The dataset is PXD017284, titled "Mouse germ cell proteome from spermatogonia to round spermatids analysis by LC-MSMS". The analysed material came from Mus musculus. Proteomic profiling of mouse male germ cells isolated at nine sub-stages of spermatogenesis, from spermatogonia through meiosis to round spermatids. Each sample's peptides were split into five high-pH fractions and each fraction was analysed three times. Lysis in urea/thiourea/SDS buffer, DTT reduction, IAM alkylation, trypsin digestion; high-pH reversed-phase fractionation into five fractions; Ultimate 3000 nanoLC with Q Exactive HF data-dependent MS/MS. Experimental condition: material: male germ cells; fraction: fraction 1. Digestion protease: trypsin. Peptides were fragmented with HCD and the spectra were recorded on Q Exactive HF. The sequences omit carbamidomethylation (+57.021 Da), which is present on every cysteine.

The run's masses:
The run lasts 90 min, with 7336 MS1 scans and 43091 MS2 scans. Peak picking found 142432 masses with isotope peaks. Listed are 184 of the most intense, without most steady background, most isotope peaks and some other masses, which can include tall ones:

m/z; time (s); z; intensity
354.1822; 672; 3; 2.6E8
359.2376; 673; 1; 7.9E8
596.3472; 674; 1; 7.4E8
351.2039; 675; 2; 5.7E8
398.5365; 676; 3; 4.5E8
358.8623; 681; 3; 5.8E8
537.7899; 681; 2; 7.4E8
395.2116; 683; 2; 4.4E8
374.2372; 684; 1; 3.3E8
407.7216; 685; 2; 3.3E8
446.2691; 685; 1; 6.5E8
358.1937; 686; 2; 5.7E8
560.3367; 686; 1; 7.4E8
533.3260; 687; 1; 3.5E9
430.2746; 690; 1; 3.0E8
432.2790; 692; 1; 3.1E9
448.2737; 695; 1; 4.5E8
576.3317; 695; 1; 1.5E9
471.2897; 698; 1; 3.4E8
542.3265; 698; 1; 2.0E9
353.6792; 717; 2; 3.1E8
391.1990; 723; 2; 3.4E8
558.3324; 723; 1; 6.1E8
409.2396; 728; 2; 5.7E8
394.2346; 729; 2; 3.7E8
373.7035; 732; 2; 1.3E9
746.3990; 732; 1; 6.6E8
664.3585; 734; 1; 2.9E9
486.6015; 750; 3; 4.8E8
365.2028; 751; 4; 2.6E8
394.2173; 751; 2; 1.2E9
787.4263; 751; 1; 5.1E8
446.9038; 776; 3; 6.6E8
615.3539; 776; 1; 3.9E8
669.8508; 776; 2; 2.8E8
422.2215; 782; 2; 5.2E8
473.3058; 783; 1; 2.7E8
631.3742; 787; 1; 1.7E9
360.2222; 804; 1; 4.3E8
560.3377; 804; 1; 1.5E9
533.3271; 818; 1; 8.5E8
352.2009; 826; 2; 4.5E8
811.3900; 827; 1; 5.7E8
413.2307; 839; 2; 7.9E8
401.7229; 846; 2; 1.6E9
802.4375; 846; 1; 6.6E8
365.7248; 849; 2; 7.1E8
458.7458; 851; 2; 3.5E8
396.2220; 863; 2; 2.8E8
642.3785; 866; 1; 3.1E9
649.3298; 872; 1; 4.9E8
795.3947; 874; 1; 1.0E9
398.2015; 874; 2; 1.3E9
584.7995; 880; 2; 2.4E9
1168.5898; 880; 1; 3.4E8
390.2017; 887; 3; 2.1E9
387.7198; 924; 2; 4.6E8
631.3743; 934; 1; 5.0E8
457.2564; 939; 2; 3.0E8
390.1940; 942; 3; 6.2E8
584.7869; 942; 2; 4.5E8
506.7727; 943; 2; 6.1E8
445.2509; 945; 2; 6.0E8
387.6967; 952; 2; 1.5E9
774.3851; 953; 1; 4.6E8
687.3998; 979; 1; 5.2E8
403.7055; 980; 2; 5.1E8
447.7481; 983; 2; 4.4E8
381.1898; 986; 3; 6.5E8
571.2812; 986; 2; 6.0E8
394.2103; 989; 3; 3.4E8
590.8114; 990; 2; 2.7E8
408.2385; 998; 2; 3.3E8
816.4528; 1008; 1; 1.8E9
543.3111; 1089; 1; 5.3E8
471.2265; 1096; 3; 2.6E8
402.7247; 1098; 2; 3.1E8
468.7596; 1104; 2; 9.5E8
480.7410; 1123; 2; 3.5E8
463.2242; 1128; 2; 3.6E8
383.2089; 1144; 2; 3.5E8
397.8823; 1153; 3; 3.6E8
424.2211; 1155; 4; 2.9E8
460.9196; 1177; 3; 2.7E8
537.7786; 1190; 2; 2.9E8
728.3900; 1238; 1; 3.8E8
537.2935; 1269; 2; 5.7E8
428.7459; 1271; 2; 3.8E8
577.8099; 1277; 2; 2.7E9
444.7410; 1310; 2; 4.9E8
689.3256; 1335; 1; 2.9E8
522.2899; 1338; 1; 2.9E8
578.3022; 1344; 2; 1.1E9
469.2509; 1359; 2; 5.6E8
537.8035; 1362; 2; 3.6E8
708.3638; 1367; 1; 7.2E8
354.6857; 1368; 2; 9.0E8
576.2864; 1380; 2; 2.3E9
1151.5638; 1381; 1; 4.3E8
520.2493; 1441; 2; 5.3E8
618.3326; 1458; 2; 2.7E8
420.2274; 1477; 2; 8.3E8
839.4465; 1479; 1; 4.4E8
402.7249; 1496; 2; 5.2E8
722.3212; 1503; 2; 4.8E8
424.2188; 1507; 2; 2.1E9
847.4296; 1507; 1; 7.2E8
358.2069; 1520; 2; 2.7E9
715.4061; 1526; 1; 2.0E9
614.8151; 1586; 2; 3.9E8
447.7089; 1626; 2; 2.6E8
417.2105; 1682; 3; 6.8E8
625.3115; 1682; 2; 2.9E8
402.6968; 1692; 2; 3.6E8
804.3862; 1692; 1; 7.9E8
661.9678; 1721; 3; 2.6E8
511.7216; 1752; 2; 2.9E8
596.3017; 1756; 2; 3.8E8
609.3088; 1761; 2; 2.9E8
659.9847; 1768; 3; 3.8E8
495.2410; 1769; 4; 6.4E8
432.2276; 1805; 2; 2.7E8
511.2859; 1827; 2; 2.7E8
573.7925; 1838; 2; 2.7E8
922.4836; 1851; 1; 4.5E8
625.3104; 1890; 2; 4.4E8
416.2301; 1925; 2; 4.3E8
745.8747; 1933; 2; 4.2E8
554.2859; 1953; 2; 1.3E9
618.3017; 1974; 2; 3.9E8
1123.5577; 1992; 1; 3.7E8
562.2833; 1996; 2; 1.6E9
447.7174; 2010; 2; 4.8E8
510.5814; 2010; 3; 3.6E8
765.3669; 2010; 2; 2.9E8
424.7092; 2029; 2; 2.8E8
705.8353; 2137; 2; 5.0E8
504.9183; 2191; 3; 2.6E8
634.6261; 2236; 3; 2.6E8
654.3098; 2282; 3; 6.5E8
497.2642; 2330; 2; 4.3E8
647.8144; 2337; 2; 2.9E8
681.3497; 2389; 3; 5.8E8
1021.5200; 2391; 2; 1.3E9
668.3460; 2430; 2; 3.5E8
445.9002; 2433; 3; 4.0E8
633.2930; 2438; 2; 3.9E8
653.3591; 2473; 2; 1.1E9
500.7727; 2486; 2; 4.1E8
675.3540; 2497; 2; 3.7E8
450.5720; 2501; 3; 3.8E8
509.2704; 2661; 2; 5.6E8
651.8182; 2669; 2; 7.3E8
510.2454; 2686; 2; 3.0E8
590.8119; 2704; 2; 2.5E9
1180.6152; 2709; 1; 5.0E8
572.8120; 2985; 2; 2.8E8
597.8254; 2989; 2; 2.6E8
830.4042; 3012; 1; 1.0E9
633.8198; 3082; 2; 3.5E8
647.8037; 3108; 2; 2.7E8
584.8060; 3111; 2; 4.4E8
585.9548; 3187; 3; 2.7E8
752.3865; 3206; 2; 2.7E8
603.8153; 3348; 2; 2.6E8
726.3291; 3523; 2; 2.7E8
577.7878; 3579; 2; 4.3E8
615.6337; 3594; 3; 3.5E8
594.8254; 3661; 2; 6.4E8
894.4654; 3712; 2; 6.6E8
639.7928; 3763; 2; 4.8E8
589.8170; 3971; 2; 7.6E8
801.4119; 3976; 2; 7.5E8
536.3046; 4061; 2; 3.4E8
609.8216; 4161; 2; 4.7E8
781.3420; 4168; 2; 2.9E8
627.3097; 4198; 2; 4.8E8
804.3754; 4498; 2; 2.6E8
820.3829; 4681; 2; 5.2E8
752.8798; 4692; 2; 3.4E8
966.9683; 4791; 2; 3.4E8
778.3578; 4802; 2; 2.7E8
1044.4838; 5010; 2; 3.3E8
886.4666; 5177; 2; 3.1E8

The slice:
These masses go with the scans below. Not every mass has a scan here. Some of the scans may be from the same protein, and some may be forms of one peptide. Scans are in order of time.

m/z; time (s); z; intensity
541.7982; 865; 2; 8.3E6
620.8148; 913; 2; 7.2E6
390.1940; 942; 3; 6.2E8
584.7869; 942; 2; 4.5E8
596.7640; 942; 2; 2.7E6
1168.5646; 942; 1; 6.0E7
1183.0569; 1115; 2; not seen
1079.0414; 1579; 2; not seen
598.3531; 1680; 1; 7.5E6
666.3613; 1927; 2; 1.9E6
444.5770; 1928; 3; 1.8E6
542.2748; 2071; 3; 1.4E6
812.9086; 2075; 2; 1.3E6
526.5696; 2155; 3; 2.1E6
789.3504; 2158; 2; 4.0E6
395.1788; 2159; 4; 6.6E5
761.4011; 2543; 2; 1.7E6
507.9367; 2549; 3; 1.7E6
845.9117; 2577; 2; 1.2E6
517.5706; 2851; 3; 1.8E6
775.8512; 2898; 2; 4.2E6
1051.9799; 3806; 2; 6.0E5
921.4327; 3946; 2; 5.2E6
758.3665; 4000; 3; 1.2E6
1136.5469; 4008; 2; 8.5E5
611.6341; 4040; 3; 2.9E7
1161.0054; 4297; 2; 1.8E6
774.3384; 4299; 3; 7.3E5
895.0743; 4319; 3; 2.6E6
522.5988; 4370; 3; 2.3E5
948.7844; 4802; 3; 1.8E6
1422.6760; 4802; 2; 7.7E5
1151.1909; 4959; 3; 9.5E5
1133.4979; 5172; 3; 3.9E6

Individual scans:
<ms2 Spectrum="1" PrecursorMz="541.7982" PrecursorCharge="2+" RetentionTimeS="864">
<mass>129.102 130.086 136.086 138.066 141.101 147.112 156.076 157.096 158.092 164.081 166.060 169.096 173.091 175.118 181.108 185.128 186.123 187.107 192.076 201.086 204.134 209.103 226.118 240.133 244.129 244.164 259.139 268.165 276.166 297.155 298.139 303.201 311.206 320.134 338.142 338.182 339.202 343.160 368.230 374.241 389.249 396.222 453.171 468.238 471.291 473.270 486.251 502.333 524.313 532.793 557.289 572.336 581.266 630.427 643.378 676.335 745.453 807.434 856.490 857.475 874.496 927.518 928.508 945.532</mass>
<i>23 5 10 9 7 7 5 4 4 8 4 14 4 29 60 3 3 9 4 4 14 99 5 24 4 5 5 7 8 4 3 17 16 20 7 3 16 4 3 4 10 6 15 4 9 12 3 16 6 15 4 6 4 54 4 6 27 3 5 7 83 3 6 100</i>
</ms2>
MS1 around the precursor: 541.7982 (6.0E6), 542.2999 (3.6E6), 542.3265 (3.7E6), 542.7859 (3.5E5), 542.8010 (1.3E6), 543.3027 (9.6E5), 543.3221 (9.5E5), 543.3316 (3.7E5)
Suggested sequence: HAEKLDNKK (50%); alternatively AHEKLDNKK (20%)
Fragment annotation, assuming the first:
y1: 147.112
y3: 389.249
y6: 745.453
y7: 874.496
y8: 945.532
y8^2: 473.270
b2: 209.103
b3: 338.142
y1-H2O: 129.102
y1-NH3: 130.086
y4-NH3^2: 244.129
y7-H2O: 856.490
y7-NH3: 857.475
y8-H2O: 927.518
y8-NH3: 928.508
b3-H2O: 320.134
b6-H2O: 676.335
a2: 181.108
precursor-H2O^2: 532.793
internal-AE-CO: 173.091
internal-AE: 201.086
internal-LDN: 343.160
internal-EKLD: 486.251

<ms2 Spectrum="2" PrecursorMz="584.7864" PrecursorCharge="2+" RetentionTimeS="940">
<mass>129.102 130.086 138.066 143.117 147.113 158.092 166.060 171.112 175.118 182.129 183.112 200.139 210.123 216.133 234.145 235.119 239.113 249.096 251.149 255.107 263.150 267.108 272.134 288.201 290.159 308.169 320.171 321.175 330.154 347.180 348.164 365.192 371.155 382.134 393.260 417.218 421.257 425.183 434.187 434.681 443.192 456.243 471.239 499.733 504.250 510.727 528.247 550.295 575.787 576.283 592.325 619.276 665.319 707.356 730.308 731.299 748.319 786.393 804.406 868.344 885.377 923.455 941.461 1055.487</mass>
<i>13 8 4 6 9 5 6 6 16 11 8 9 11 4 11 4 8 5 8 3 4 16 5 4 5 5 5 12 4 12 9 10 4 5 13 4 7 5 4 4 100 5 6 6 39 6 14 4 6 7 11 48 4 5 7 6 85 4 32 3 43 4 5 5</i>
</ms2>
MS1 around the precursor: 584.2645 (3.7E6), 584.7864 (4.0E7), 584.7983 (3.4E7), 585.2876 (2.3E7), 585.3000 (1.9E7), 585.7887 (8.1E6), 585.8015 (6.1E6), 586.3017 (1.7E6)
Suggested sequence: LGIHEDSQNR (99%)
Source protein: Heat shock protein HSP 90-alpha (Hsp90aa1, P07901)
Fragment annotation:
y1: 175.118
y3: 417.218
y4: 504.250
y5: 619.276
y6: 748.319
y7: 885.377
y7^2: 443.192
y8^2: 499.733
y9: 1055.487
y9^2: 528.247
b2: 171.112
b4: 421.257
b5: 550.295
b6: 665.319
y1-NH3: 158.092
y2-NH3: 272.134
y6-H2O: 730.308
y6-NH3: 731.299
y7-NH3: 868.344
y7-H2O^2: 434.187
y7-NH3^2: 434.681
a2: 143.117
a4: 393.260
internal-HE-CO: 239.113
internal-HE-H2O: 249.096
internal-IH: 251.149
internal-HE: 267.108
internal-GIH: 308.169
internal-HED: 382.134
Apparently also in the isolation window: QVHPDTGISSK (2+), giving y1 147.113, y2 234.145, y3 321.175, b3 365.192, y6 592.325, y7 707.356, y8 804.406, y9 941.461

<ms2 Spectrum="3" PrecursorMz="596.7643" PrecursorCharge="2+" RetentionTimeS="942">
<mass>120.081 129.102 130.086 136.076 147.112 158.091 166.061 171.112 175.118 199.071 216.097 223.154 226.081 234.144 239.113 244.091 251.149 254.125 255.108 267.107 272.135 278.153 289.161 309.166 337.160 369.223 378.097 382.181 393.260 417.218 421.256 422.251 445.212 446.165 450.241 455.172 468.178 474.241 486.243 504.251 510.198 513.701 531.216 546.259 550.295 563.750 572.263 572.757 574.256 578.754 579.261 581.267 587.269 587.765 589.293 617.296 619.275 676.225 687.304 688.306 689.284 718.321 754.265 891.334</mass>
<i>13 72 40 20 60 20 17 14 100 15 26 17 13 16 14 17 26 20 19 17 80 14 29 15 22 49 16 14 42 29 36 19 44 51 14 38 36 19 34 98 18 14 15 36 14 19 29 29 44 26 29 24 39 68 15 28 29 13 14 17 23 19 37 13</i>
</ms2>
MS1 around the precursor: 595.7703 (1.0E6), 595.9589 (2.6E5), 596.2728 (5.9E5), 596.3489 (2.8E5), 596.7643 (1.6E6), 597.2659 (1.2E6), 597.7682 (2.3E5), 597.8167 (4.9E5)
Relative to scan 2, the neutral mass is about 23.96 Da heavier. The peaks in common include that scan's b2, b4, y1, y3, y4 and y5. Moved by the same mass, divided by the ion's charge: scan 2's b5 to 574.256, b6 to 689.284, y7^2 to 455.172.
Suggested sequence: LGIHEDSQNR plus an aluminium ion in place of three protons (+23.958 Da), site not determined (90%)
Source protein: Heat shock protein HSP 90-alpha (Hsp90aa1, P07901)
Fragment annotation:
y1: 175.118
y2: 289.161
y3: 417.218
y4: 504.251
y5: 619.275
y7^2: 455.172
b2: 171.112
b4: 421.256
b5: 574.256
b6: 689.284
y1-NH3: 158.091
y2-NH3: 272.135
y4-H2O: 486.243
y6-H2O: 754.265
y7-H2O: 891.334
y7-H2O^2: 446.165
y9-H2O^2: 531.216
a4: 393.260
a5: 546.259
precursor-H2O^2: 587.765
internal-SQ: 216.097
internal-IH-CO: 223.154
internal-IH: 251.149

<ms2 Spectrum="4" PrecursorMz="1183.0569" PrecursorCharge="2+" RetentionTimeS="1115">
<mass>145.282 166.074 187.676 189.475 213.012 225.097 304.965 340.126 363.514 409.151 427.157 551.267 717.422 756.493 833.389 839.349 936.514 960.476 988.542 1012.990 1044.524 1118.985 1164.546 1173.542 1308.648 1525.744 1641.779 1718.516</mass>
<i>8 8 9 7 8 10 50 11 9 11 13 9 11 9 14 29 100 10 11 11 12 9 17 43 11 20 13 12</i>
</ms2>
Suggested sequence: HSDSPTVDHTSRPPVEASTSEK picked at isotope +1 (90%)
Source protein: DNA excision repair protein ERCC-6 (Ercc6, F8VPZ5)
Fragment annotation:
y5: 551.267
y10: 1044.524
y14: 1525.744
y19^2: 1012.990
b2: 225.097
b3: 340.126
b4: 427.157
b8: 839.349
y8-NH3: 833.389
y18-H2O^2: 960.476
b4-H2O: 409.151
precursor-H2O^2: 1173.542

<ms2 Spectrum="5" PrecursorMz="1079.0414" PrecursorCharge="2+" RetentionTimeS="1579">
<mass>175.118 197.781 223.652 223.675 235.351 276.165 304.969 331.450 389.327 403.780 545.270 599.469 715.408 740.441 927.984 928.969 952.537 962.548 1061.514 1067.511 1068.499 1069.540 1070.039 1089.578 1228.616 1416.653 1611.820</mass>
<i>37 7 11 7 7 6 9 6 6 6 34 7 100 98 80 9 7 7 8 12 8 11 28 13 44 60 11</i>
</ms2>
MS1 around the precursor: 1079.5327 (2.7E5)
Suggested sequence: SVDSRPQPAEHPDHLTITR picked at isotope +1 (90%)
Source protein: Centrosomal protein of 170 kDa (Cep170, Q6A065)
Fragment annotation:
y1: 175.118
y2: 276.165
y6: 740.441
y9: 1089.578
y14: 1611.820
y16^2: 927.984
b5: 545.270
b10: 1067.511
b13: 1416.653
precursor-H2O^2: 1069.540
precursor-NH3^2: 1070.039

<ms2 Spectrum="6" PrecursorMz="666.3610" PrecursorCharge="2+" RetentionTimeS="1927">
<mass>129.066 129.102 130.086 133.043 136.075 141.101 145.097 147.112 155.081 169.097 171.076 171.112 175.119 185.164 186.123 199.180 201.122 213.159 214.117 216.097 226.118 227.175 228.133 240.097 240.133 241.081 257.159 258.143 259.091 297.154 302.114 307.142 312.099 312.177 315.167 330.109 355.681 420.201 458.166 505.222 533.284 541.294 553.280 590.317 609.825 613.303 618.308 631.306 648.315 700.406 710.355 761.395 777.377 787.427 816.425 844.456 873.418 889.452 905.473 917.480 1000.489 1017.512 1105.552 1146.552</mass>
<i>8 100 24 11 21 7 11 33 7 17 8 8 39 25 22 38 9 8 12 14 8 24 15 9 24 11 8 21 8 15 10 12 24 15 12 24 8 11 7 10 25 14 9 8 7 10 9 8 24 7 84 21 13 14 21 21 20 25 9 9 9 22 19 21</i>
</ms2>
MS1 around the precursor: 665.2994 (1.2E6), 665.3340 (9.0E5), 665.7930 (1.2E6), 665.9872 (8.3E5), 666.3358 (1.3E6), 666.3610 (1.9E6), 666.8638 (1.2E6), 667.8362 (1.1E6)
Suggested sequence: LLAEKEEMLQK (99%)
Source protein: Spindle assembly abnormal protein 6 homolog (Sass6, Q80UK7)
Fragment annotation:
y1: 147.112
y6: 777.377
y7: 905.473
y9: 1105.552
y9^2: 553.280
y10^2: 609.825
b2: 227.175
y1-H2O: 129.102
y1-NH3: 130.086
y2-H2O: 257.159
y2-NH3: 258.143
y5-NH3: 631.306
a2: 199.180

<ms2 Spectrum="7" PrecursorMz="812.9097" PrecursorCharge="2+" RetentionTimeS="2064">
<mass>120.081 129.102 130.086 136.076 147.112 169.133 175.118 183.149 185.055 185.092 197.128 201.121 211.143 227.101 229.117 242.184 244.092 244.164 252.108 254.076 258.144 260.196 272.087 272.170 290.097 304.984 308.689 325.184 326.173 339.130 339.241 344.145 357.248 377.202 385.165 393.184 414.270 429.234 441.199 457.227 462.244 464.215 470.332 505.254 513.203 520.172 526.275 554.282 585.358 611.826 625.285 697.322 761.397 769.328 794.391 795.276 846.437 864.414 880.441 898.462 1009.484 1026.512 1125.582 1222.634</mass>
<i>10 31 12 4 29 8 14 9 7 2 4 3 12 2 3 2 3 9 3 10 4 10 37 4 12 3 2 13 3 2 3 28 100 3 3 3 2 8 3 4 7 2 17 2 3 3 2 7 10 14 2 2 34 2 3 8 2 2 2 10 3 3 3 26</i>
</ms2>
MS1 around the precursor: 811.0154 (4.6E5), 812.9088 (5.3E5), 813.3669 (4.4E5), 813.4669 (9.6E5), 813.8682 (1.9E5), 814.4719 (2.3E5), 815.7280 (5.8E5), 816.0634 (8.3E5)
Suggested sequence: DSSLPVQHPSSLTEK (99%)
Source protein: DNA excision repair protein ERCC-6 (Ercc6, F8VPZ5)
Fragment annotation:
y1: 147.112
y3: 377.202
y7: 761.397
y8: 898.462
y9: 1026.512
y10: 1125.582
y11: 1222.634
y11^2: 611.826
b3: 290.097
b8: 864.414
y1-H2O: 129.102
y1-NH3: 130.086
y2-H2O: 258.144
y8-H2O: 880.441
y9-NH3: 1009.484
y9-NH3^2: 505.254
y10-H2O^2: 554.282
b2-H2O: 185.055
b3-H2O: 272.087
b4-H2O: 385.165
internal-PVQ: 325.184
internal-PVQH: 462.244

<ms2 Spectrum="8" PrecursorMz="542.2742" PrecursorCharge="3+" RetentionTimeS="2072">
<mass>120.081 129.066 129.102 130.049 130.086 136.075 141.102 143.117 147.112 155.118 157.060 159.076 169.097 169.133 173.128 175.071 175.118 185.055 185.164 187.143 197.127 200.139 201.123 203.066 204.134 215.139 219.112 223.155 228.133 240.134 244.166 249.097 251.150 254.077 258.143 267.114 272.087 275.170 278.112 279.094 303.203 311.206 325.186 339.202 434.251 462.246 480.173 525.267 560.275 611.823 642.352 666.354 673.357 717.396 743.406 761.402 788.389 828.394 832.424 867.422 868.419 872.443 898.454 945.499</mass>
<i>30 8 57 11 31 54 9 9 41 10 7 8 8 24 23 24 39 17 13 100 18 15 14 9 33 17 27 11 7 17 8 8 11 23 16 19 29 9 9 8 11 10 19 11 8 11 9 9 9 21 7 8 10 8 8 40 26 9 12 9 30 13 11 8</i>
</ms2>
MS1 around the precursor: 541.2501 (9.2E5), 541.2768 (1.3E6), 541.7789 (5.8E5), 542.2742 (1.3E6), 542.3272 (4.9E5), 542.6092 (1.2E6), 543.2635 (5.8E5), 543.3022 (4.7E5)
Same neutral mass as scan 7, in a different charge state and at about the same time. The peaks in common include that scan's y1, y7, y8 and y11^2.
Suggested sequence: DSSLPVQHPSSLTEK (90%)
Source protein: DNA excision repair protein ERCC-6 (Ercc6, F8VPZ5)
Fragment annotation:
y1: 147.112
y7: 761.402
y8: 898.454
y11^2: 611.823
b2: 203.066
y1-H2O: 129.102
y1-NH3: 130.086
y2-H2O: 258.143
b2-H2O: 185.055
b3-H2O: 272.087
a2: 175.071
internal-PVQ: 325.186
internal-PVQH: 462.246

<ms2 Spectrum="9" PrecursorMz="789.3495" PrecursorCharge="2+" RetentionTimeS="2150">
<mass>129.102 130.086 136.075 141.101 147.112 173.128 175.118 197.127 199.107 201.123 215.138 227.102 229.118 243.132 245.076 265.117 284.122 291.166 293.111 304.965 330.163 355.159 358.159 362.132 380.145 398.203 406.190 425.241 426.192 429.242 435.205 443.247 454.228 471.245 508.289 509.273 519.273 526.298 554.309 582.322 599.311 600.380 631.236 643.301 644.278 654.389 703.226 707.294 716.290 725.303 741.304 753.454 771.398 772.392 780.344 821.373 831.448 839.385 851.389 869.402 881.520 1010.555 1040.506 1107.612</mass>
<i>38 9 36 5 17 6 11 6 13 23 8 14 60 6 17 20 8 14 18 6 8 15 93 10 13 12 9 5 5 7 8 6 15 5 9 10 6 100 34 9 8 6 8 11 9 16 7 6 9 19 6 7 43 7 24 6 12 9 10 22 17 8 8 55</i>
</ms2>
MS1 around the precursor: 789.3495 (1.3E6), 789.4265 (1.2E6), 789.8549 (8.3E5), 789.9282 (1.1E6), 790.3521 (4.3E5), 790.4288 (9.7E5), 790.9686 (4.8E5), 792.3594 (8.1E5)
Suggested sequence: YESLTDPSKLDSGK and a calcium ion in place of two protons (+37.947 Da), position not fixed by the fragments (90%)
Source protein: Heat shock protein HSP 90-alpha (Hsp90aa1, P07901) (or a close relative)
Fragment annotation:
y1: 147.112
y3: 291.166
y4: 406.190
y5: 519.273
y8: 831.448
y12^2: 643.301
b2: 293.111
b3: 380.145
b11^2: 644.278
b13^2: 716.290
y1-H2O: 129.102
y1-NH3: 130.086
b3-H2O: 362.132
b13-H2O^2: 707.294
a2: 265.117
precursor-H2O^2: 780.344
internal-ESL: 330.163
imm. Y: 136.075

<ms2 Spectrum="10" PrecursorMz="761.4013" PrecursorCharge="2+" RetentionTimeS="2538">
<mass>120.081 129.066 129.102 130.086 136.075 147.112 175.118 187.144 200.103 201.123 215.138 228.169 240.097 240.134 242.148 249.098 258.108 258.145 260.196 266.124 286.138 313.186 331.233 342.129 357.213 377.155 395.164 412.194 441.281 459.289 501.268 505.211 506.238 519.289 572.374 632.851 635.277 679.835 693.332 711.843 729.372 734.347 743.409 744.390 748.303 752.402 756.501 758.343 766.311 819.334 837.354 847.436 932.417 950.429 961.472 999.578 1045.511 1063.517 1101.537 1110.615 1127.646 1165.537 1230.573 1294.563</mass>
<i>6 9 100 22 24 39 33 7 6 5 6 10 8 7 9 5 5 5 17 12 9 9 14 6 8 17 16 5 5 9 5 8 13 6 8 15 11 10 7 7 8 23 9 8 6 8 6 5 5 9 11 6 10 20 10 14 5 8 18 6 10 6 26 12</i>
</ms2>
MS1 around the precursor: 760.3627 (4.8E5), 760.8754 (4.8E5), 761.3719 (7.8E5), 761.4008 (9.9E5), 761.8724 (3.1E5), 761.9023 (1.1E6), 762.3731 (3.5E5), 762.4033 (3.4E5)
Suggested sequence: EQHQNEALLQAIK (99%)
Source protein: Tetratricopeptide repeat protein 4 (Ttc4, Q8R3H9)
Fragment annotation:
y1: 147.112
y2: 260.196
y3: 331.233
y4: 459.289
y5: 572.374
y7: 756.501
y9: 999.578
y10: 1127.646
y11^2: 632.851
b2: 258.108
b3: 395.164
b6: 766.311
b7: 837.354
b8: 950.429
b9: 1063.517
y1-H2O: 129.102
y1-NH3: 130.086
y4-H2O: 441.281
y10-NH3: 1110.615
b2-H2O: 240.097
b3-H2O: 377.155
b4-H2O: 505.211
b6-H2O: 748.303
b7-H2O: 819.334
b8-H2O: 932.417
b9-H2O: 1045.511
b12-NH3^2: 679.835
precursor-H2O^2: 752.402
internal-LQA: 313.186

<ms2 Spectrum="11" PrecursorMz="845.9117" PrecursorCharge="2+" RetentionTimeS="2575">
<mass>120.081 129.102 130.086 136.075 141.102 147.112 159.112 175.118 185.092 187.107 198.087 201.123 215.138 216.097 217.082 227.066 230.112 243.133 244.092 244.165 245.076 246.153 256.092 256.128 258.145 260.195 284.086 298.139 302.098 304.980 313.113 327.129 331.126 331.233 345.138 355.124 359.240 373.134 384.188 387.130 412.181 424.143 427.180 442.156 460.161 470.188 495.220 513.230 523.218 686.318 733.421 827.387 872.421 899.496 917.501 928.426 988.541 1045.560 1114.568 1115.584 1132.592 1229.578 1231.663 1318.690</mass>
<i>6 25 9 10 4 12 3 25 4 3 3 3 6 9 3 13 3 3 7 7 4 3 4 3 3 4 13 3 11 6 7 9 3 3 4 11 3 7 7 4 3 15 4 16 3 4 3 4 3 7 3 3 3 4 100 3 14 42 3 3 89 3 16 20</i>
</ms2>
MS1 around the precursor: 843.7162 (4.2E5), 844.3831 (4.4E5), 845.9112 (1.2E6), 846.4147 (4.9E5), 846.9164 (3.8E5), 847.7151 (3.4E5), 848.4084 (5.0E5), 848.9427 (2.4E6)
Suggested sequence: EDGASVSGAPSSSSLLAR (99%)
Source protein: DNA excision repair protein ERCC-6 (Ercc6, F8VPZ5)
Fragment annotation:
y1: 175.118
y2: 246.153
y3: 359.240
y7: 733.421
y9: 917.501
y10: 988.541
y11: 1045.560
y12: 1132.592
y13: 1231.663
y14: 1318.690
b2: 245.076
b3: 302.098
b4: 373.134
y9-H2O: 899.496
b2-H2O: 227.066
b3-H2O: 284.086
b4-H2O: 355.124
b5-H2O: 442.156
a2: 217.082
a4: 345.138
internal-SV-CO: 159.112
internal-PS: 185.092
internal-SV: 187.107
internal-GAS-H2O: 198.087
internal-SL: 201.123
internal-GAS: 216.097
internal-DGA: 244.092
internal-APS: 256.128
internal-ASV: 258.145
internal-DGAS: 331.126

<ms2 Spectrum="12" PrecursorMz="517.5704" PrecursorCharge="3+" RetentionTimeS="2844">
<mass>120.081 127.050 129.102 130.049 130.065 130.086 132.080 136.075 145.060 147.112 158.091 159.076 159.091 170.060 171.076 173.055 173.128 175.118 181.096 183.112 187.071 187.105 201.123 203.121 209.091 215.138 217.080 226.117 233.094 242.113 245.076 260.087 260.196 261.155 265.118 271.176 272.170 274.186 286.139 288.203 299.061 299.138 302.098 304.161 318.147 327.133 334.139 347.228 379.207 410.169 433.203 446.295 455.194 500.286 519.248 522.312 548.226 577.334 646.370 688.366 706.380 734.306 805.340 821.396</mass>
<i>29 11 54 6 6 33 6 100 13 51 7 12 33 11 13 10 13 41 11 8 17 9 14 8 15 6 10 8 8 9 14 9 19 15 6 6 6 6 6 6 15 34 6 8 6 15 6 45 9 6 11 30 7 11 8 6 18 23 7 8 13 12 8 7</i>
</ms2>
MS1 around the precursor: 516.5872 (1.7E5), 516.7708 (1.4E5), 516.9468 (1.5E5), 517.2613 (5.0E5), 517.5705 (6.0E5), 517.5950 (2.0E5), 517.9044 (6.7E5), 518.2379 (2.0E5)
Suggested sequence: YYTSASGDEMVSLK (99%)
Source protein: Heat shock protein HSP 90-alpha (Hsp90aa1, P07901)
Fragment annotation:
y1: 147.112
y2: 260.196
y3: 347.228
y4: 446.295
y5: 577.334
y6: 706.380
b2: 327.133
y1-H2O: 129.102
y1-NH3: 130.086
y4-NH3^2: 215.138
y6-H2O: 688.366
b3-H2O: 410.169
a2: 299.138
internal-SGD: 260.087
internal-GDE: 302.098
internal-MVS: 318.147
imm. Y: 136.075
Apparently also in the isolation window: LQHPLGVAWDEER (3+), giving y1 175.118, y2 304.161, b3 379.207, y3 433.203, y4 548.226, y5 734.306, y6 805.340

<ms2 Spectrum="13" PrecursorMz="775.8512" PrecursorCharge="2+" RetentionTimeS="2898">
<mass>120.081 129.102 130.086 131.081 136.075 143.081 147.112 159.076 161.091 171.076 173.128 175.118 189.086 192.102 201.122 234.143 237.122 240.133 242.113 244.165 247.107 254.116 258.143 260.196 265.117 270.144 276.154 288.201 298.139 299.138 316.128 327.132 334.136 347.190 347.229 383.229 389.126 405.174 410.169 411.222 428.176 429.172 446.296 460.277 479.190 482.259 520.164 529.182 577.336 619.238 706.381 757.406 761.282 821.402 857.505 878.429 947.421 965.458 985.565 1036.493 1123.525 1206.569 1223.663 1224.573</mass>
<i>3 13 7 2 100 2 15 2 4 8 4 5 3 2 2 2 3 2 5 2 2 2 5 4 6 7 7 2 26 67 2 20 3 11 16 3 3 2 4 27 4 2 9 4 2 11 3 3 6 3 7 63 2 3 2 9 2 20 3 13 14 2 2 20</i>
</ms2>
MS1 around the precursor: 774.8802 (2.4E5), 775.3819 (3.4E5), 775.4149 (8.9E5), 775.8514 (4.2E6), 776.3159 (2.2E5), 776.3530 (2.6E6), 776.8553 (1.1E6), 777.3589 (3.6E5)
Same neutral mass as scan 12, in a different charge state. The peaks in common include scan 12's b2, y1, y2, y3, y4, y5 and y6.
Suggested sequence: YYTSASGDEMVSLK (99%)
Source protein: Heat shock protein HSP 90-alpha (Hsp90aa1, P07901)
Fragment annotation:
y1: 147.112
y2: 260.196
y3: 347.229
y4: 446.296
y5: 577.336
y6: 706.381
y7: 821.402
y8: 878.429
y9: 965.458
y10: 1036.493
y11: 1123.525
y12: 1224.573
b2: 327.132
b3: 428.176
y1-H2O: 129.102
y1-NH3: 130.086
y12-H2O: 1206.569
b3-H2O: 410.169
a2: 299.138
internal-SA-CO: 131.081
internal-SA: 159.076
internal-TS-CO: 161.091
internal-TS-H2O: 171.076
internal-SL-CO: 173.128
internal-TS: 189.086
internal-SL: 201.122
internal-YT-CO: 237.122
internal-YT-H2O: 247.107
internal-YT: 265.117
internal-SGDE: 389.126
imm. Y: 136.075

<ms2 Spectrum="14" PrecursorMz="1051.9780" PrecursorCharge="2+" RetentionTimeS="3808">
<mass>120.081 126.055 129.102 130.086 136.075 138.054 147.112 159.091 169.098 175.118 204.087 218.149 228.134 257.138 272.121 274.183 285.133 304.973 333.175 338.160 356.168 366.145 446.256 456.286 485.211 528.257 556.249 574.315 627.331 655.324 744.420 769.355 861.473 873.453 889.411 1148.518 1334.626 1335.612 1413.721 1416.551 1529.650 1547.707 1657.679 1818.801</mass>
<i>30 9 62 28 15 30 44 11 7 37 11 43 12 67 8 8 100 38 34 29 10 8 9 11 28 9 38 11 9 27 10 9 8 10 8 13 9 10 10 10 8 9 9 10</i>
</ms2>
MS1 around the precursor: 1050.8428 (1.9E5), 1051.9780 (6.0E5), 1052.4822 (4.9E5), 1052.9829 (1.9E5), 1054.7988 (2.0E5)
Suggested sequence: HFAEAVNWCDEGLQIDAK (99%)
Source protein: Tetratricopeptide repeat protein 4 (Ttc4, Q8R3H9)
Fragment annotation:
y1: 147.112
y2: 218.149
y3: 333.175
y4: 446.256
y5: 574.315
y7: 744.420
y8: 873.453
y10: 1148.518
y13: 1547.707
y16: 1818.801
b2: 285.133
b3: 356.168
b4: 485.211
b5: 556.249
b6: 655.324
b7: 769.355
b12: 1416.551
b13: 1529.650
b14: 1657.679
y1-H2O: 129.102
y1-NH3: 130.086
b3-H2O: 338.160
a2: 257.138
a5: 528.257
internal-AEA: 272.121
imm. F: 120.081
imm. W: 159.091

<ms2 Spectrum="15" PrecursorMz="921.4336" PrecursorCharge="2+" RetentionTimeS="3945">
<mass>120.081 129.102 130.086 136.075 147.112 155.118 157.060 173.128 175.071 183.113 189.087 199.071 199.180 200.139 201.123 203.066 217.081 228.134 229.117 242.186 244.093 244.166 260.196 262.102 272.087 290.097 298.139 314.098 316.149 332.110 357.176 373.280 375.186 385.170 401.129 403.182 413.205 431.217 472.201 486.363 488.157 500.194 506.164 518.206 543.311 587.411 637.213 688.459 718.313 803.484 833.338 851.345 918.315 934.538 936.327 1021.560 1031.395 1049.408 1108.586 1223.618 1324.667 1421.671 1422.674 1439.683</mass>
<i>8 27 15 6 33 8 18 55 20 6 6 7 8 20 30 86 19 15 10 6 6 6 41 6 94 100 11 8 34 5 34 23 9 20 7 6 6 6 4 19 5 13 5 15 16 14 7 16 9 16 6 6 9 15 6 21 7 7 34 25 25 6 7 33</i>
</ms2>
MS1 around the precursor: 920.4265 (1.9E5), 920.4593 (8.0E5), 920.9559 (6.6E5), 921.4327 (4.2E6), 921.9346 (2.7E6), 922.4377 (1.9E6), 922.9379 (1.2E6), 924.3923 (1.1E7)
Suggested sequence: SDSLDTDSSMDTTLILK (99%)
Source protein: Centrosomal protein of 170 kDa (Cep170, Q6A065)
Fragment annotation:
y1: 147.112
y2: 260.196
y3: 373.280
y4: 486.363
y5: 587.411
y6: 688.459
y7: 803.484
y9: 1021.560
y10: 1108.586
y11: 1223.618
y12: 1324.667
y13: 1439.683
b2: 203.066
b3: 290.097
b4: 403.182
b5: 518.206
y1-H2O: 129.102
y1-NH3: 130.086
y2-H2O: 242.186
y13-H2O: 1421.671
y13-NH3: 1422.674
b3-H2O: 272.087
b4-H2O: 385.170
b5-H2O: 500.194
a2: 175.071
a3: 262.102
a4: 375.186
internal-SL-CO: 173.128
internal-SL-H2O: 183.113
internal-DT-CO: 189.087
internal-DT-H2O: 199.071
internal-SL: 201.123
internal-DT: 217.081
internal-LD: 229.117
internal-DSL-H2O: 298.139
internal-DTD-H2O: 314.098
internal-DSL: 316.149
internal-DTD: 332.110

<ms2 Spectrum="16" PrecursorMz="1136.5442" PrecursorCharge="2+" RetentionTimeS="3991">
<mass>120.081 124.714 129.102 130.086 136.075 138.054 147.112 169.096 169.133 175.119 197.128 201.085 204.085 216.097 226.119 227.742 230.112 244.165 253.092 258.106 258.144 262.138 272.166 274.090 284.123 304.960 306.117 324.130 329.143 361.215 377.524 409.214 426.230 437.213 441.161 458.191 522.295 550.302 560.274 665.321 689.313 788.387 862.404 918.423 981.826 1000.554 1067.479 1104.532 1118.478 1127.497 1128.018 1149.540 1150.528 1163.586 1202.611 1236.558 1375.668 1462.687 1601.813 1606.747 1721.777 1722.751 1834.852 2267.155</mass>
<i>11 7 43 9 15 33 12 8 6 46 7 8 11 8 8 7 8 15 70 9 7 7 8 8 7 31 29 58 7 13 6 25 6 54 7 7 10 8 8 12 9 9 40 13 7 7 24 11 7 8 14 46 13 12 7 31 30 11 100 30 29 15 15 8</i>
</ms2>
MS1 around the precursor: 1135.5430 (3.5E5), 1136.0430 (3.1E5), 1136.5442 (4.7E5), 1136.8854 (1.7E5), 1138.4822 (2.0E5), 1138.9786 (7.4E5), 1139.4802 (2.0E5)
Suggested sequence: HDAIIDGSSPDYVLVEAEANR picked at isotope +1 (99%)
Source protein: DNA excision repair protein ERCC-6 (Ercc6, F8VPZ5)
Fragment annotation:
y1: 175.119
y5: 560.274
y6: 689.313
y7: 788.387
y9: 1000.554
y10: 1163.586
y12: 1375.668
y13: 1462.687
y15: 1606.747
y16: 1721.777
y17: 1834.852
b2: 253.092
b3: 324.130
b4: 437.213
b5: 550.302
b6: 665.321
b3-H2O: 306.117
a4: 409.214
internal-GSSP: 329.143
imm. Y: 136.075

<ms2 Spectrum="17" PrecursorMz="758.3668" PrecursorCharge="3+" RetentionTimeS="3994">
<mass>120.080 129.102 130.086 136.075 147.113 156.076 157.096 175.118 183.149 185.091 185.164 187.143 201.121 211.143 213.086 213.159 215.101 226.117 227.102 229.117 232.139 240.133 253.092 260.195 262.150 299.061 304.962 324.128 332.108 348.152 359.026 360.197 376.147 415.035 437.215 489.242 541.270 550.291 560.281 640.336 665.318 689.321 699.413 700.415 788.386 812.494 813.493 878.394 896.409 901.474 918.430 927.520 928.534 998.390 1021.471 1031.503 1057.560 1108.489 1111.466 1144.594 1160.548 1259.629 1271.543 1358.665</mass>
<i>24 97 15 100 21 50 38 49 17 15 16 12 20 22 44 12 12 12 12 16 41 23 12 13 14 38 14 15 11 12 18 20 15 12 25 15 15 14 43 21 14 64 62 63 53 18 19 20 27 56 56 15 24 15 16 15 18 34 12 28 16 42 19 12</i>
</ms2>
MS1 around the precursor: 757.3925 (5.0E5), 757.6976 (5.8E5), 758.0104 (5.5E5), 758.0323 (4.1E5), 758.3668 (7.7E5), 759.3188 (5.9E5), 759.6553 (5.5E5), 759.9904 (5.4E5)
Suggested sequence: HDAIIDGSSPDYVLVEAEANR picked at isotope +2 (99%)
Source protein: DNA excision repair protein ERCC-6 (Ercc6, F8VPZ5)
Fragment annotation:
y1: 175.118
y3: 360.197
y4: 489.242
y5: 560.281
y6: 689.321
y7: 788.386
y8: 901.474
b2: 253.092
b3: 324.128
b4: 437.215
b5: 550.291
b6: 665.318
b9: 896.409
b11: 1108.489
b12: 1271.543
y12-NH3: 1358.665
b9-H2O: 878.394
internal-PDY: 376.147
imm. Y: 136.075

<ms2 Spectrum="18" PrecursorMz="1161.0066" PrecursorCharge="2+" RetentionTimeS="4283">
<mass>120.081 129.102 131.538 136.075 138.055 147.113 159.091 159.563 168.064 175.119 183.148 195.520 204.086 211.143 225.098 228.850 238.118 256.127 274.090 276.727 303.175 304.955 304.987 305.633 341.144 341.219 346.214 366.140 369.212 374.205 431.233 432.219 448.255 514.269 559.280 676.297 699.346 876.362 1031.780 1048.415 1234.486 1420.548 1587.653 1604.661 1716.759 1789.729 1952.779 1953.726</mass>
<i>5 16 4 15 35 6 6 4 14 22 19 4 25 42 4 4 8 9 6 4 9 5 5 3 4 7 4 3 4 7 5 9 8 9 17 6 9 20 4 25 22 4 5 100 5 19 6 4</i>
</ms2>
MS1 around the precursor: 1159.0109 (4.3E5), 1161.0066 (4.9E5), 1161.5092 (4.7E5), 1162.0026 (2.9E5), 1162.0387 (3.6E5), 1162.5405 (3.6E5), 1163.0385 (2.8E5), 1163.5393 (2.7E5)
Suggested sequence: GTPLYGQPSWWGDAEEDEQR (99%)
Source protein: Centrosomal protein of 170 kDa (Cep170, Q6A065)
Fragment annotation:
y1: 175.119
y2: 303.175
y3: 432.219
y5: 676.297
y7: 876.362
y9: 1048.415
y10: 1234.486
y11: 1420.548
y13: 1604.661
y15: 1789.729
y16: 1952.779
b3: 256.127
b4: 369.212
y13-NH3: 1587.653
b3-H2O: 238.118
b5-H2O: 514.269
b7-H2O: 699.346
a4: 341.219
internal-PL-CO: 183.148
internal-PL: 211.143
internal-PLY: 374.205
internal-PLYGQ: 559.280
imm. Y: 136.075
imm. W: 159.091

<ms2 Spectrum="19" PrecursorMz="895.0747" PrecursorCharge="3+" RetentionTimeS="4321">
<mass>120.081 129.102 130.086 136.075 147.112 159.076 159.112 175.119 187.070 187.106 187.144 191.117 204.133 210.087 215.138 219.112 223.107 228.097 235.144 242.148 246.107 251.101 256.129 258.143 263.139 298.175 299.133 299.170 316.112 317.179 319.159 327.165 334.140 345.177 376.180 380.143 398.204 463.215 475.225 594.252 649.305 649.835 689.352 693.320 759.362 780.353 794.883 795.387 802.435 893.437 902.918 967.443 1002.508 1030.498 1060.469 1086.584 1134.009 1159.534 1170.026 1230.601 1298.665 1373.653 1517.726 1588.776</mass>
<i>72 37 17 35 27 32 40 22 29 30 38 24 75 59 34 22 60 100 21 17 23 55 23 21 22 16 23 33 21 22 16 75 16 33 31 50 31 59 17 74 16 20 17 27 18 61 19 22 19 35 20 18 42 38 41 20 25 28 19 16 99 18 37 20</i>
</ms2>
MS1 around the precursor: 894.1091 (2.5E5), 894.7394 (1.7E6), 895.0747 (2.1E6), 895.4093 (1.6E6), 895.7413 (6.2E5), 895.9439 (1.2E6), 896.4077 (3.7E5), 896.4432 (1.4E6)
Suggested sequence: ASSVAFGEETDAGSTLEHLSVMSGDGK picked at isotope +1 (99%)
Source protein: DNA excision repair protein ERCC-6 (Ercc6, F8VPZ5)
Fragment annotation:
y1: 147.112
y2: 204.133
y3: 319.159
y4: 376.180
y5: 463.215
y6: 594.252
y7: 693.320
y8: 780.353
y9: 893.437
y10: 1030.498
y11: 1159.534
y13: 1373.653
y15: 1517.726
y15^2: 759.362
y16: 1588.776
y16^2: 794.883
y18^2: 902.918
y19^2: 967.443
y21^2: 1060.469
y22^2: 1134.009
b2: 159.076
b3: 246.107
b4: 345.177
y1-H2O: 129.102
y1-NH3: 130.086
y2-NH3: 187.106
y5-H2O^2: 223.107
b3-H2O: 228.097
b4-H2O: 327.165
b5-H2O: 398.204
a4: 317.179
internal-GE: 187.070
internal-TL-CO: 187.144
internal-AF-CO: 191.117
internal-TL: 215.138
internal-AF: 219.112
internal-SVA: 258.143
internal-GEE: 316.112
internal-FGE: 334.140
imm. F: 120.081
y16^2 iso1: 795.387

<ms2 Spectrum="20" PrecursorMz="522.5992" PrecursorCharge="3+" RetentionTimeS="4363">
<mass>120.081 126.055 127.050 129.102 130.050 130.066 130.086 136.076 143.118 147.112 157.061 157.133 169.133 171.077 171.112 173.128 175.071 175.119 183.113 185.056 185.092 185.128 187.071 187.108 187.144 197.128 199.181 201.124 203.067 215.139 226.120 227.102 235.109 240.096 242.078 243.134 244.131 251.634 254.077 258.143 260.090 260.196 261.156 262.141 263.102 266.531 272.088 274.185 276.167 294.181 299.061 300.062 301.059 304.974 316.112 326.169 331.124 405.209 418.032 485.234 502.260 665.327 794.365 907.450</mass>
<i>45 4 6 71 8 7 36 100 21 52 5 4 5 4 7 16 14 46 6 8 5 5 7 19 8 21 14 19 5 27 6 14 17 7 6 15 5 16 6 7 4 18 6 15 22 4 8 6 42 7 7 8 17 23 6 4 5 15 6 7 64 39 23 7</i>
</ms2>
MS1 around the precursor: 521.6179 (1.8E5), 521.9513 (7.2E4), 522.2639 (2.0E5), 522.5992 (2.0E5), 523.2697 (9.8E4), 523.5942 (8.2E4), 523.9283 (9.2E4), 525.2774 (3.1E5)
Suggested sequence: GSDALTLLEYPETR picked at isotope +1 (99%)
Source protein: CDK5 regulatory subunit-associated protein 3 (Cdk5rap3, Q99LM2)
Fragment annotation:
y1: 175.119
y2: 276.167
y3: 405.209
y4: 502.260
y4^2: 251.634
y5: 665.327
y6: 794.365
y7: 907.450
b3: 260.090
b4: 331.124
y4-NH3: 485.234
b2-H2O: 127.050
b3-H2O: 242.078
imm. Y: 136.076

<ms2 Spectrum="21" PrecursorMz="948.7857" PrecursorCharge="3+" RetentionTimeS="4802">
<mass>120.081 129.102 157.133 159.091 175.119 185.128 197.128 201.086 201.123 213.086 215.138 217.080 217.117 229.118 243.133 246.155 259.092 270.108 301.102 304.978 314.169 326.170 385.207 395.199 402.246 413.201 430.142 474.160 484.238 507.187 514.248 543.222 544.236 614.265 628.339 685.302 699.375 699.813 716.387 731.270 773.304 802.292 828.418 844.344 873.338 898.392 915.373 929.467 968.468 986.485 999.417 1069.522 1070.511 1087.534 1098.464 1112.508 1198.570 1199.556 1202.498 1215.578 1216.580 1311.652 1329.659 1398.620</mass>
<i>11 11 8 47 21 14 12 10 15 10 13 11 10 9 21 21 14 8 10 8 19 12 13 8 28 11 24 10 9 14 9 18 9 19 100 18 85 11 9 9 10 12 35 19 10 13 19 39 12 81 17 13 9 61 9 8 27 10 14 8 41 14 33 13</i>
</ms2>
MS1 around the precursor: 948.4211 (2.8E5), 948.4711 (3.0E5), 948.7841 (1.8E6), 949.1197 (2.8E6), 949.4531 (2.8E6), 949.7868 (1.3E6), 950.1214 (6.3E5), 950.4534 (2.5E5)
Suggested sequence: IDWGDDAAAASEITVLETGTEAPEGVAR (99%)
Source protein: CDK5 regulatory subunit-associated protein 3 (Cdk5rap3, Q99LM2)
Fragment annotation:
y1: 175.119
y2: 246.155
y4: 402.246
y6: 628.339
y7: 699.375
y8: 828.418
y9: 929.467
y10: 986.485
y11: 1087.534
y12: 1216.580
y13: 1329.659
y25^2: 1215.578
b2: 229.118
b7: 773.304
b8: 844.344
b9: 915.373
b12: 1202.498
y10-H2O: 968.468
y11-H2O: 1069.522
y11-NH3: 1070.511
y12-H2O: 1198.570
y12-NH3: 1199.556
y13-H2O: 1311.652
b14-H2O: 1398.620
a2: 201.123
internal-IT-H2O: 197.128
internal-EA: 201.086
internal-IT: 215.138
internal-SE: 217.080
internal-EI: 243.133
internal-DWGD: 474.160
imm. W: 159.091

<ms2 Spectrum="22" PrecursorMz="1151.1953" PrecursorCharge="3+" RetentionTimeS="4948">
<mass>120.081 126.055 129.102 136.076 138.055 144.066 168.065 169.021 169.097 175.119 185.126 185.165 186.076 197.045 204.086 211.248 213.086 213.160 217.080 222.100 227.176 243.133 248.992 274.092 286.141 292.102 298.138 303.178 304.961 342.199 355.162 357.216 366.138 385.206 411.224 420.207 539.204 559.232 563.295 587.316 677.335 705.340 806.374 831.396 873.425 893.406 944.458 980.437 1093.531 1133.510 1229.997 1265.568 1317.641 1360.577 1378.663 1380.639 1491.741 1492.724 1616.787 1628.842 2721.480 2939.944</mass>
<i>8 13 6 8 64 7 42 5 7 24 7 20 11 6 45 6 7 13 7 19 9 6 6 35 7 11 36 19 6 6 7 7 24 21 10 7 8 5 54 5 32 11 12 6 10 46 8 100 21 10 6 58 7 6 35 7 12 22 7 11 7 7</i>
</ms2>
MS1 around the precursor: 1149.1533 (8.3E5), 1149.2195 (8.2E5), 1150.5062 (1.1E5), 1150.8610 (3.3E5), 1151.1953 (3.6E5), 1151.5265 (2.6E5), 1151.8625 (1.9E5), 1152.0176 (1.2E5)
Suggested sequence: LVSESAGEDEDSASNGPAEILLDGLSSENPYGAR picked at isotope +2 (85%); alternatively LVSESAGEDEDSASN[Deamidated]GPAEILLDGLSSENPYGAR picked at isotope +1 (5%)
Source protein: Tetratricopeptide repeat protein 4 (Ttc4, Q8R3H9)
Fragment annotation, assuming the first:
y1: 175.119
y3: 303.178
y5: 563.295
y6: 677.335
y7: 806.374
y8: 893.406
y9: 980.437
y10: 1093.531
y12: 1265.568
y13: 1378.663
y14: 1491.741
b2: 213.160
y11-NH3: 1133.510
b4-H2O: 411.224
a2: 185.165
internal-PA: 169.097
internal-SE: 217.080
internal-IL: 227.176
internal-EI: 243.133
internal-LDG: 286.141
internal-PAE: 298.138
internal-LLD: 342.199
internal-GPAE: 355.162
imm. Y: 136.076

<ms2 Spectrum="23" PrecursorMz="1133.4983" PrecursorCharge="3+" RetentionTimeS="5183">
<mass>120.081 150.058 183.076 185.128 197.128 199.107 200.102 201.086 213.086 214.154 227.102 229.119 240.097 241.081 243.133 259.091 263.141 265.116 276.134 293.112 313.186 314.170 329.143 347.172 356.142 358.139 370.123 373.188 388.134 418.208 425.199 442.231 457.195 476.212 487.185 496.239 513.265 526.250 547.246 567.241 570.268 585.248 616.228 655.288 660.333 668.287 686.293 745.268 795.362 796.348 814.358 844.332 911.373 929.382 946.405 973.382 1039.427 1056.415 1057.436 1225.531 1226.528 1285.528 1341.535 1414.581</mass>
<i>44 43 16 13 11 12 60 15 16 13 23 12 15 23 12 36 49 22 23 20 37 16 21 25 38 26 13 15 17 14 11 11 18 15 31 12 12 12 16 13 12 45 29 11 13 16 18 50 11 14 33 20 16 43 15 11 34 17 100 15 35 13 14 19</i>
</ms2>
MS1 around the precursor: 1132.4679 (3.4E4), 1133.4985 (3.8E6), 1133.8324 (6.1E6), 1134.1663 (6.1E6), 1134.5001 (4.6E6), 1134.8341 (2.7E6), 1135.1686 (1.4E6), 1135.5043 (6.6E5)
Suggested sequence: PEETQTQDQPMEEEEVETFAFQAEIAQLM (90%)
Source protein: Heat shock protein HSP 90-alpha (Hsp90aa1, P07901)
Fragment annotation:
y1: 150.058
y2: 263.141
b2: 227.102
b3: 356.142
b4: 457.195
b5: 585.248
b6: 686.293
b7: 814.358
b8: 929.382
b9: 1057.436
b11: 1285.528
b12: 1414.581
y3-H2O: 373.188
b5-H2O: 567.241
b6-H2O: 668.287
b7-H2O: 796.348
b8-H2O: 911.373
b9-H2O: 1039.427
a2: 199.107
internal-AE-H2O: 183.076
internal-IA: 185.128
internal-QA: 200.102
internal-AE: 201.086
internal-EV: 229.119
internal-EE-H2O: 241.081
internal-EI: 243.133
internal-EE: 259.091
internal-FQ: 276.134
internal-IAQ: 313.186
internal-AEI: 314.170
internal-QAE: 329.143
internal-AFQ: 347.172
internal-PME: 358.139
internal-EEE-H2O: 370.123
internal-EEE: 388.134
internal-AFQA: 418.208
internal-QAEI: 442.231
internal-FQAE: 476.212
internal-PMEE: 487.185
internal-PMEEE: 616.228
internal-PMEEEE: 745.268
imm. F: 120.081

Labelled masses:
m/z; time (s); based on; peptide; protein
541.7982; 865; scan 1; HAEKLDNKK (uncertain); -
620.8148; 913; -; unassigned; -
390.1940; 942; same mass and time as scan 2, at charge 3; LGIHEDSQNR; Hsp90aa1
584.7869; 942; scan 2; LGIHEDSQNR; Hsp90aa1
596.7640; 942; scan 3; LGIHEDSQNR with an aluminium ion in place of three protons (+23.958 Da); the site is not settled; Hsp90aa1
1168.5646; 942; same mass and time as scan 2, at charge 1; LGIHEDSQNR; Hsp90aa1
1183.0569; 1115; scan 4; HSDSPTVDHTSRPPVEASTSEK picked at isotope +1; Ercc6
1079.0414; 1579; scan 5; SVDSRPQPAEHPDHLTITR picked at isotope +1; Cep170
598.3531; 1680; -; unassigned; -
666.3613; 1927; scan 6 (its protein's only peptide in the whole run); LLAEKEEMLQK; Sass6 (rests on one peptide)
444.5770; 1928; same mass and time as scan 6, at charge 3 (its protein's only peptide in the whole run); LLAEKEEMLQK; Sass6 (rests on one peptide)
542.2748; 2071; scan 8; DSSLPVQHPSSLTEK; Ercc6
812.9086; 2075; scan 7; DSSLPVQHPSSLTEK; Ercc6
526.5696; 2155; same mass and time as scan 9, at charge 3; YESLTDPSKLDSGK and a calcium ion in place of two protons (+37.947 Da), position not fixed by the fragments; Hsp90aa1 (or a close relative)
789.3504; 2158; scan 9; YESLTDPSKLDSGK, carrying a calcium ion in place of two protons (+37.947 Da) at an undetermined site; Hsp90aa1 (or a close relative)
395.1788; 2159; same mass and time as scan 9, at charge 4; YESLTDPSKLDSGK plus a calcium ion in place of two protons (+37.947 Da), site not determined; Hsp90aa1 (or a close relative)
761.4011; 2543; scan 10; EQHQNEALLQAIK; Ttc4
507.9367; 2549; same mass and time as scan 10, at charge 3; EQHQNEALLQAIK; Ttc4
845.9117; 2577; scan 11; EDGASVSGAPSSSSLLAR; Ercc6
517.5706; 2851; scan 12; YYTSASGDEMVSLK; Hsp90aa1
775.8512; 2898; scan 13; YYTSASGDEMVSLK; Hsp90aa1
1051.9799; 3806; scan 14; HFAEAVNWCDEGLQIDAK; Ttc4
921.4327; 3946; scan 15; SDSLDTDSSMDTTLILK; Cep170
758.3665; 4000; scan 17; HDAIIDGSSPDYVLVEAEANR picked at isotope +2; Ercc6
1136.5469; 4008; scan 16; HDAIIDGSSPDYVLVEAEANR picked at isotope +1; Ercc6
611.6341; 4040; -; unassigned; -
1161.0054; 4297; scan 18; GTPLYGQPSWWGDAEEDEQR; Cep170
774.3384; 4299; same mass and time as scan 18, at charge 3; GTPLYGQPSWWGDAEEDEQR; Cep170
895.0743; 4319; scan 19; ASSVAFGEETDAGSTLEHLSVMSGDGK picked at isotope +1; Ercc6
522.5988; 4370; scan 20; GSDALTLLEYPETR picked at isotope +1; Cdk5rap3
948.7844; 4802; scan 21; IDWGDDAAAASEITVLETGTEAPEGVAR; Cdk5rap3
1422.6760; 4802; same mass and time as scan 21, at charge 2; IDWGDDAAAASEITVLETGTEAPEGVAR; Cdk5rap3
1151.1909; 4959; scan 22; LVSESAGEDEDSASNGPAEILLDGLSSENPYGAR picked at isotope +2; Ttc4
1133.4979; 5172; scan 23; PEETQTQDQPMEEEEVETFAFQAEIAQLM; Hsp90aa1

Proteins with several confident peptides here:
- Scans 2, 3, 9, 12, 13 and 23: 4 peptides of Heat shock protein HSP 90-alpha (Hsp90aa1, P07901). These scans cover residues 2-30, 61-74, 448-457 and 466-479 of its 733 residues. 1 of the peptides could also come from a close relative.
- Scans 4, 7, 8, 11, 16, 17 and 19: 5 peptides of DNA excision repair protein ERCC-6 (Ercc6, F8VPZ5). These scans cover residues 1095-1143, 1259-1279, 1327-1341 and 1362-1379 of its 1481 residues.
- Scans 5, 15 and 18: 3 peptides of Centrosomal protein of 170 kDa (Cep170, Q6A065). These scans cover residues 172-191, 870-886 and 1384-1402 of its 1588 residues.
- Scans 10, 14 and 22: 3 peptides of Tetratricopeptide repeat protein 4 (Ttc4, Q8R3H9). These scans cover residues 166-183, 215-227 and 233-266 of its 386 residues.
- Scans 20 and 21: 2 peptides of CDK5 regulatory subunit-associated protein 3 (Cdk5rap3, Q99LM2). These scans cover residues 306-347 of its 503 residues.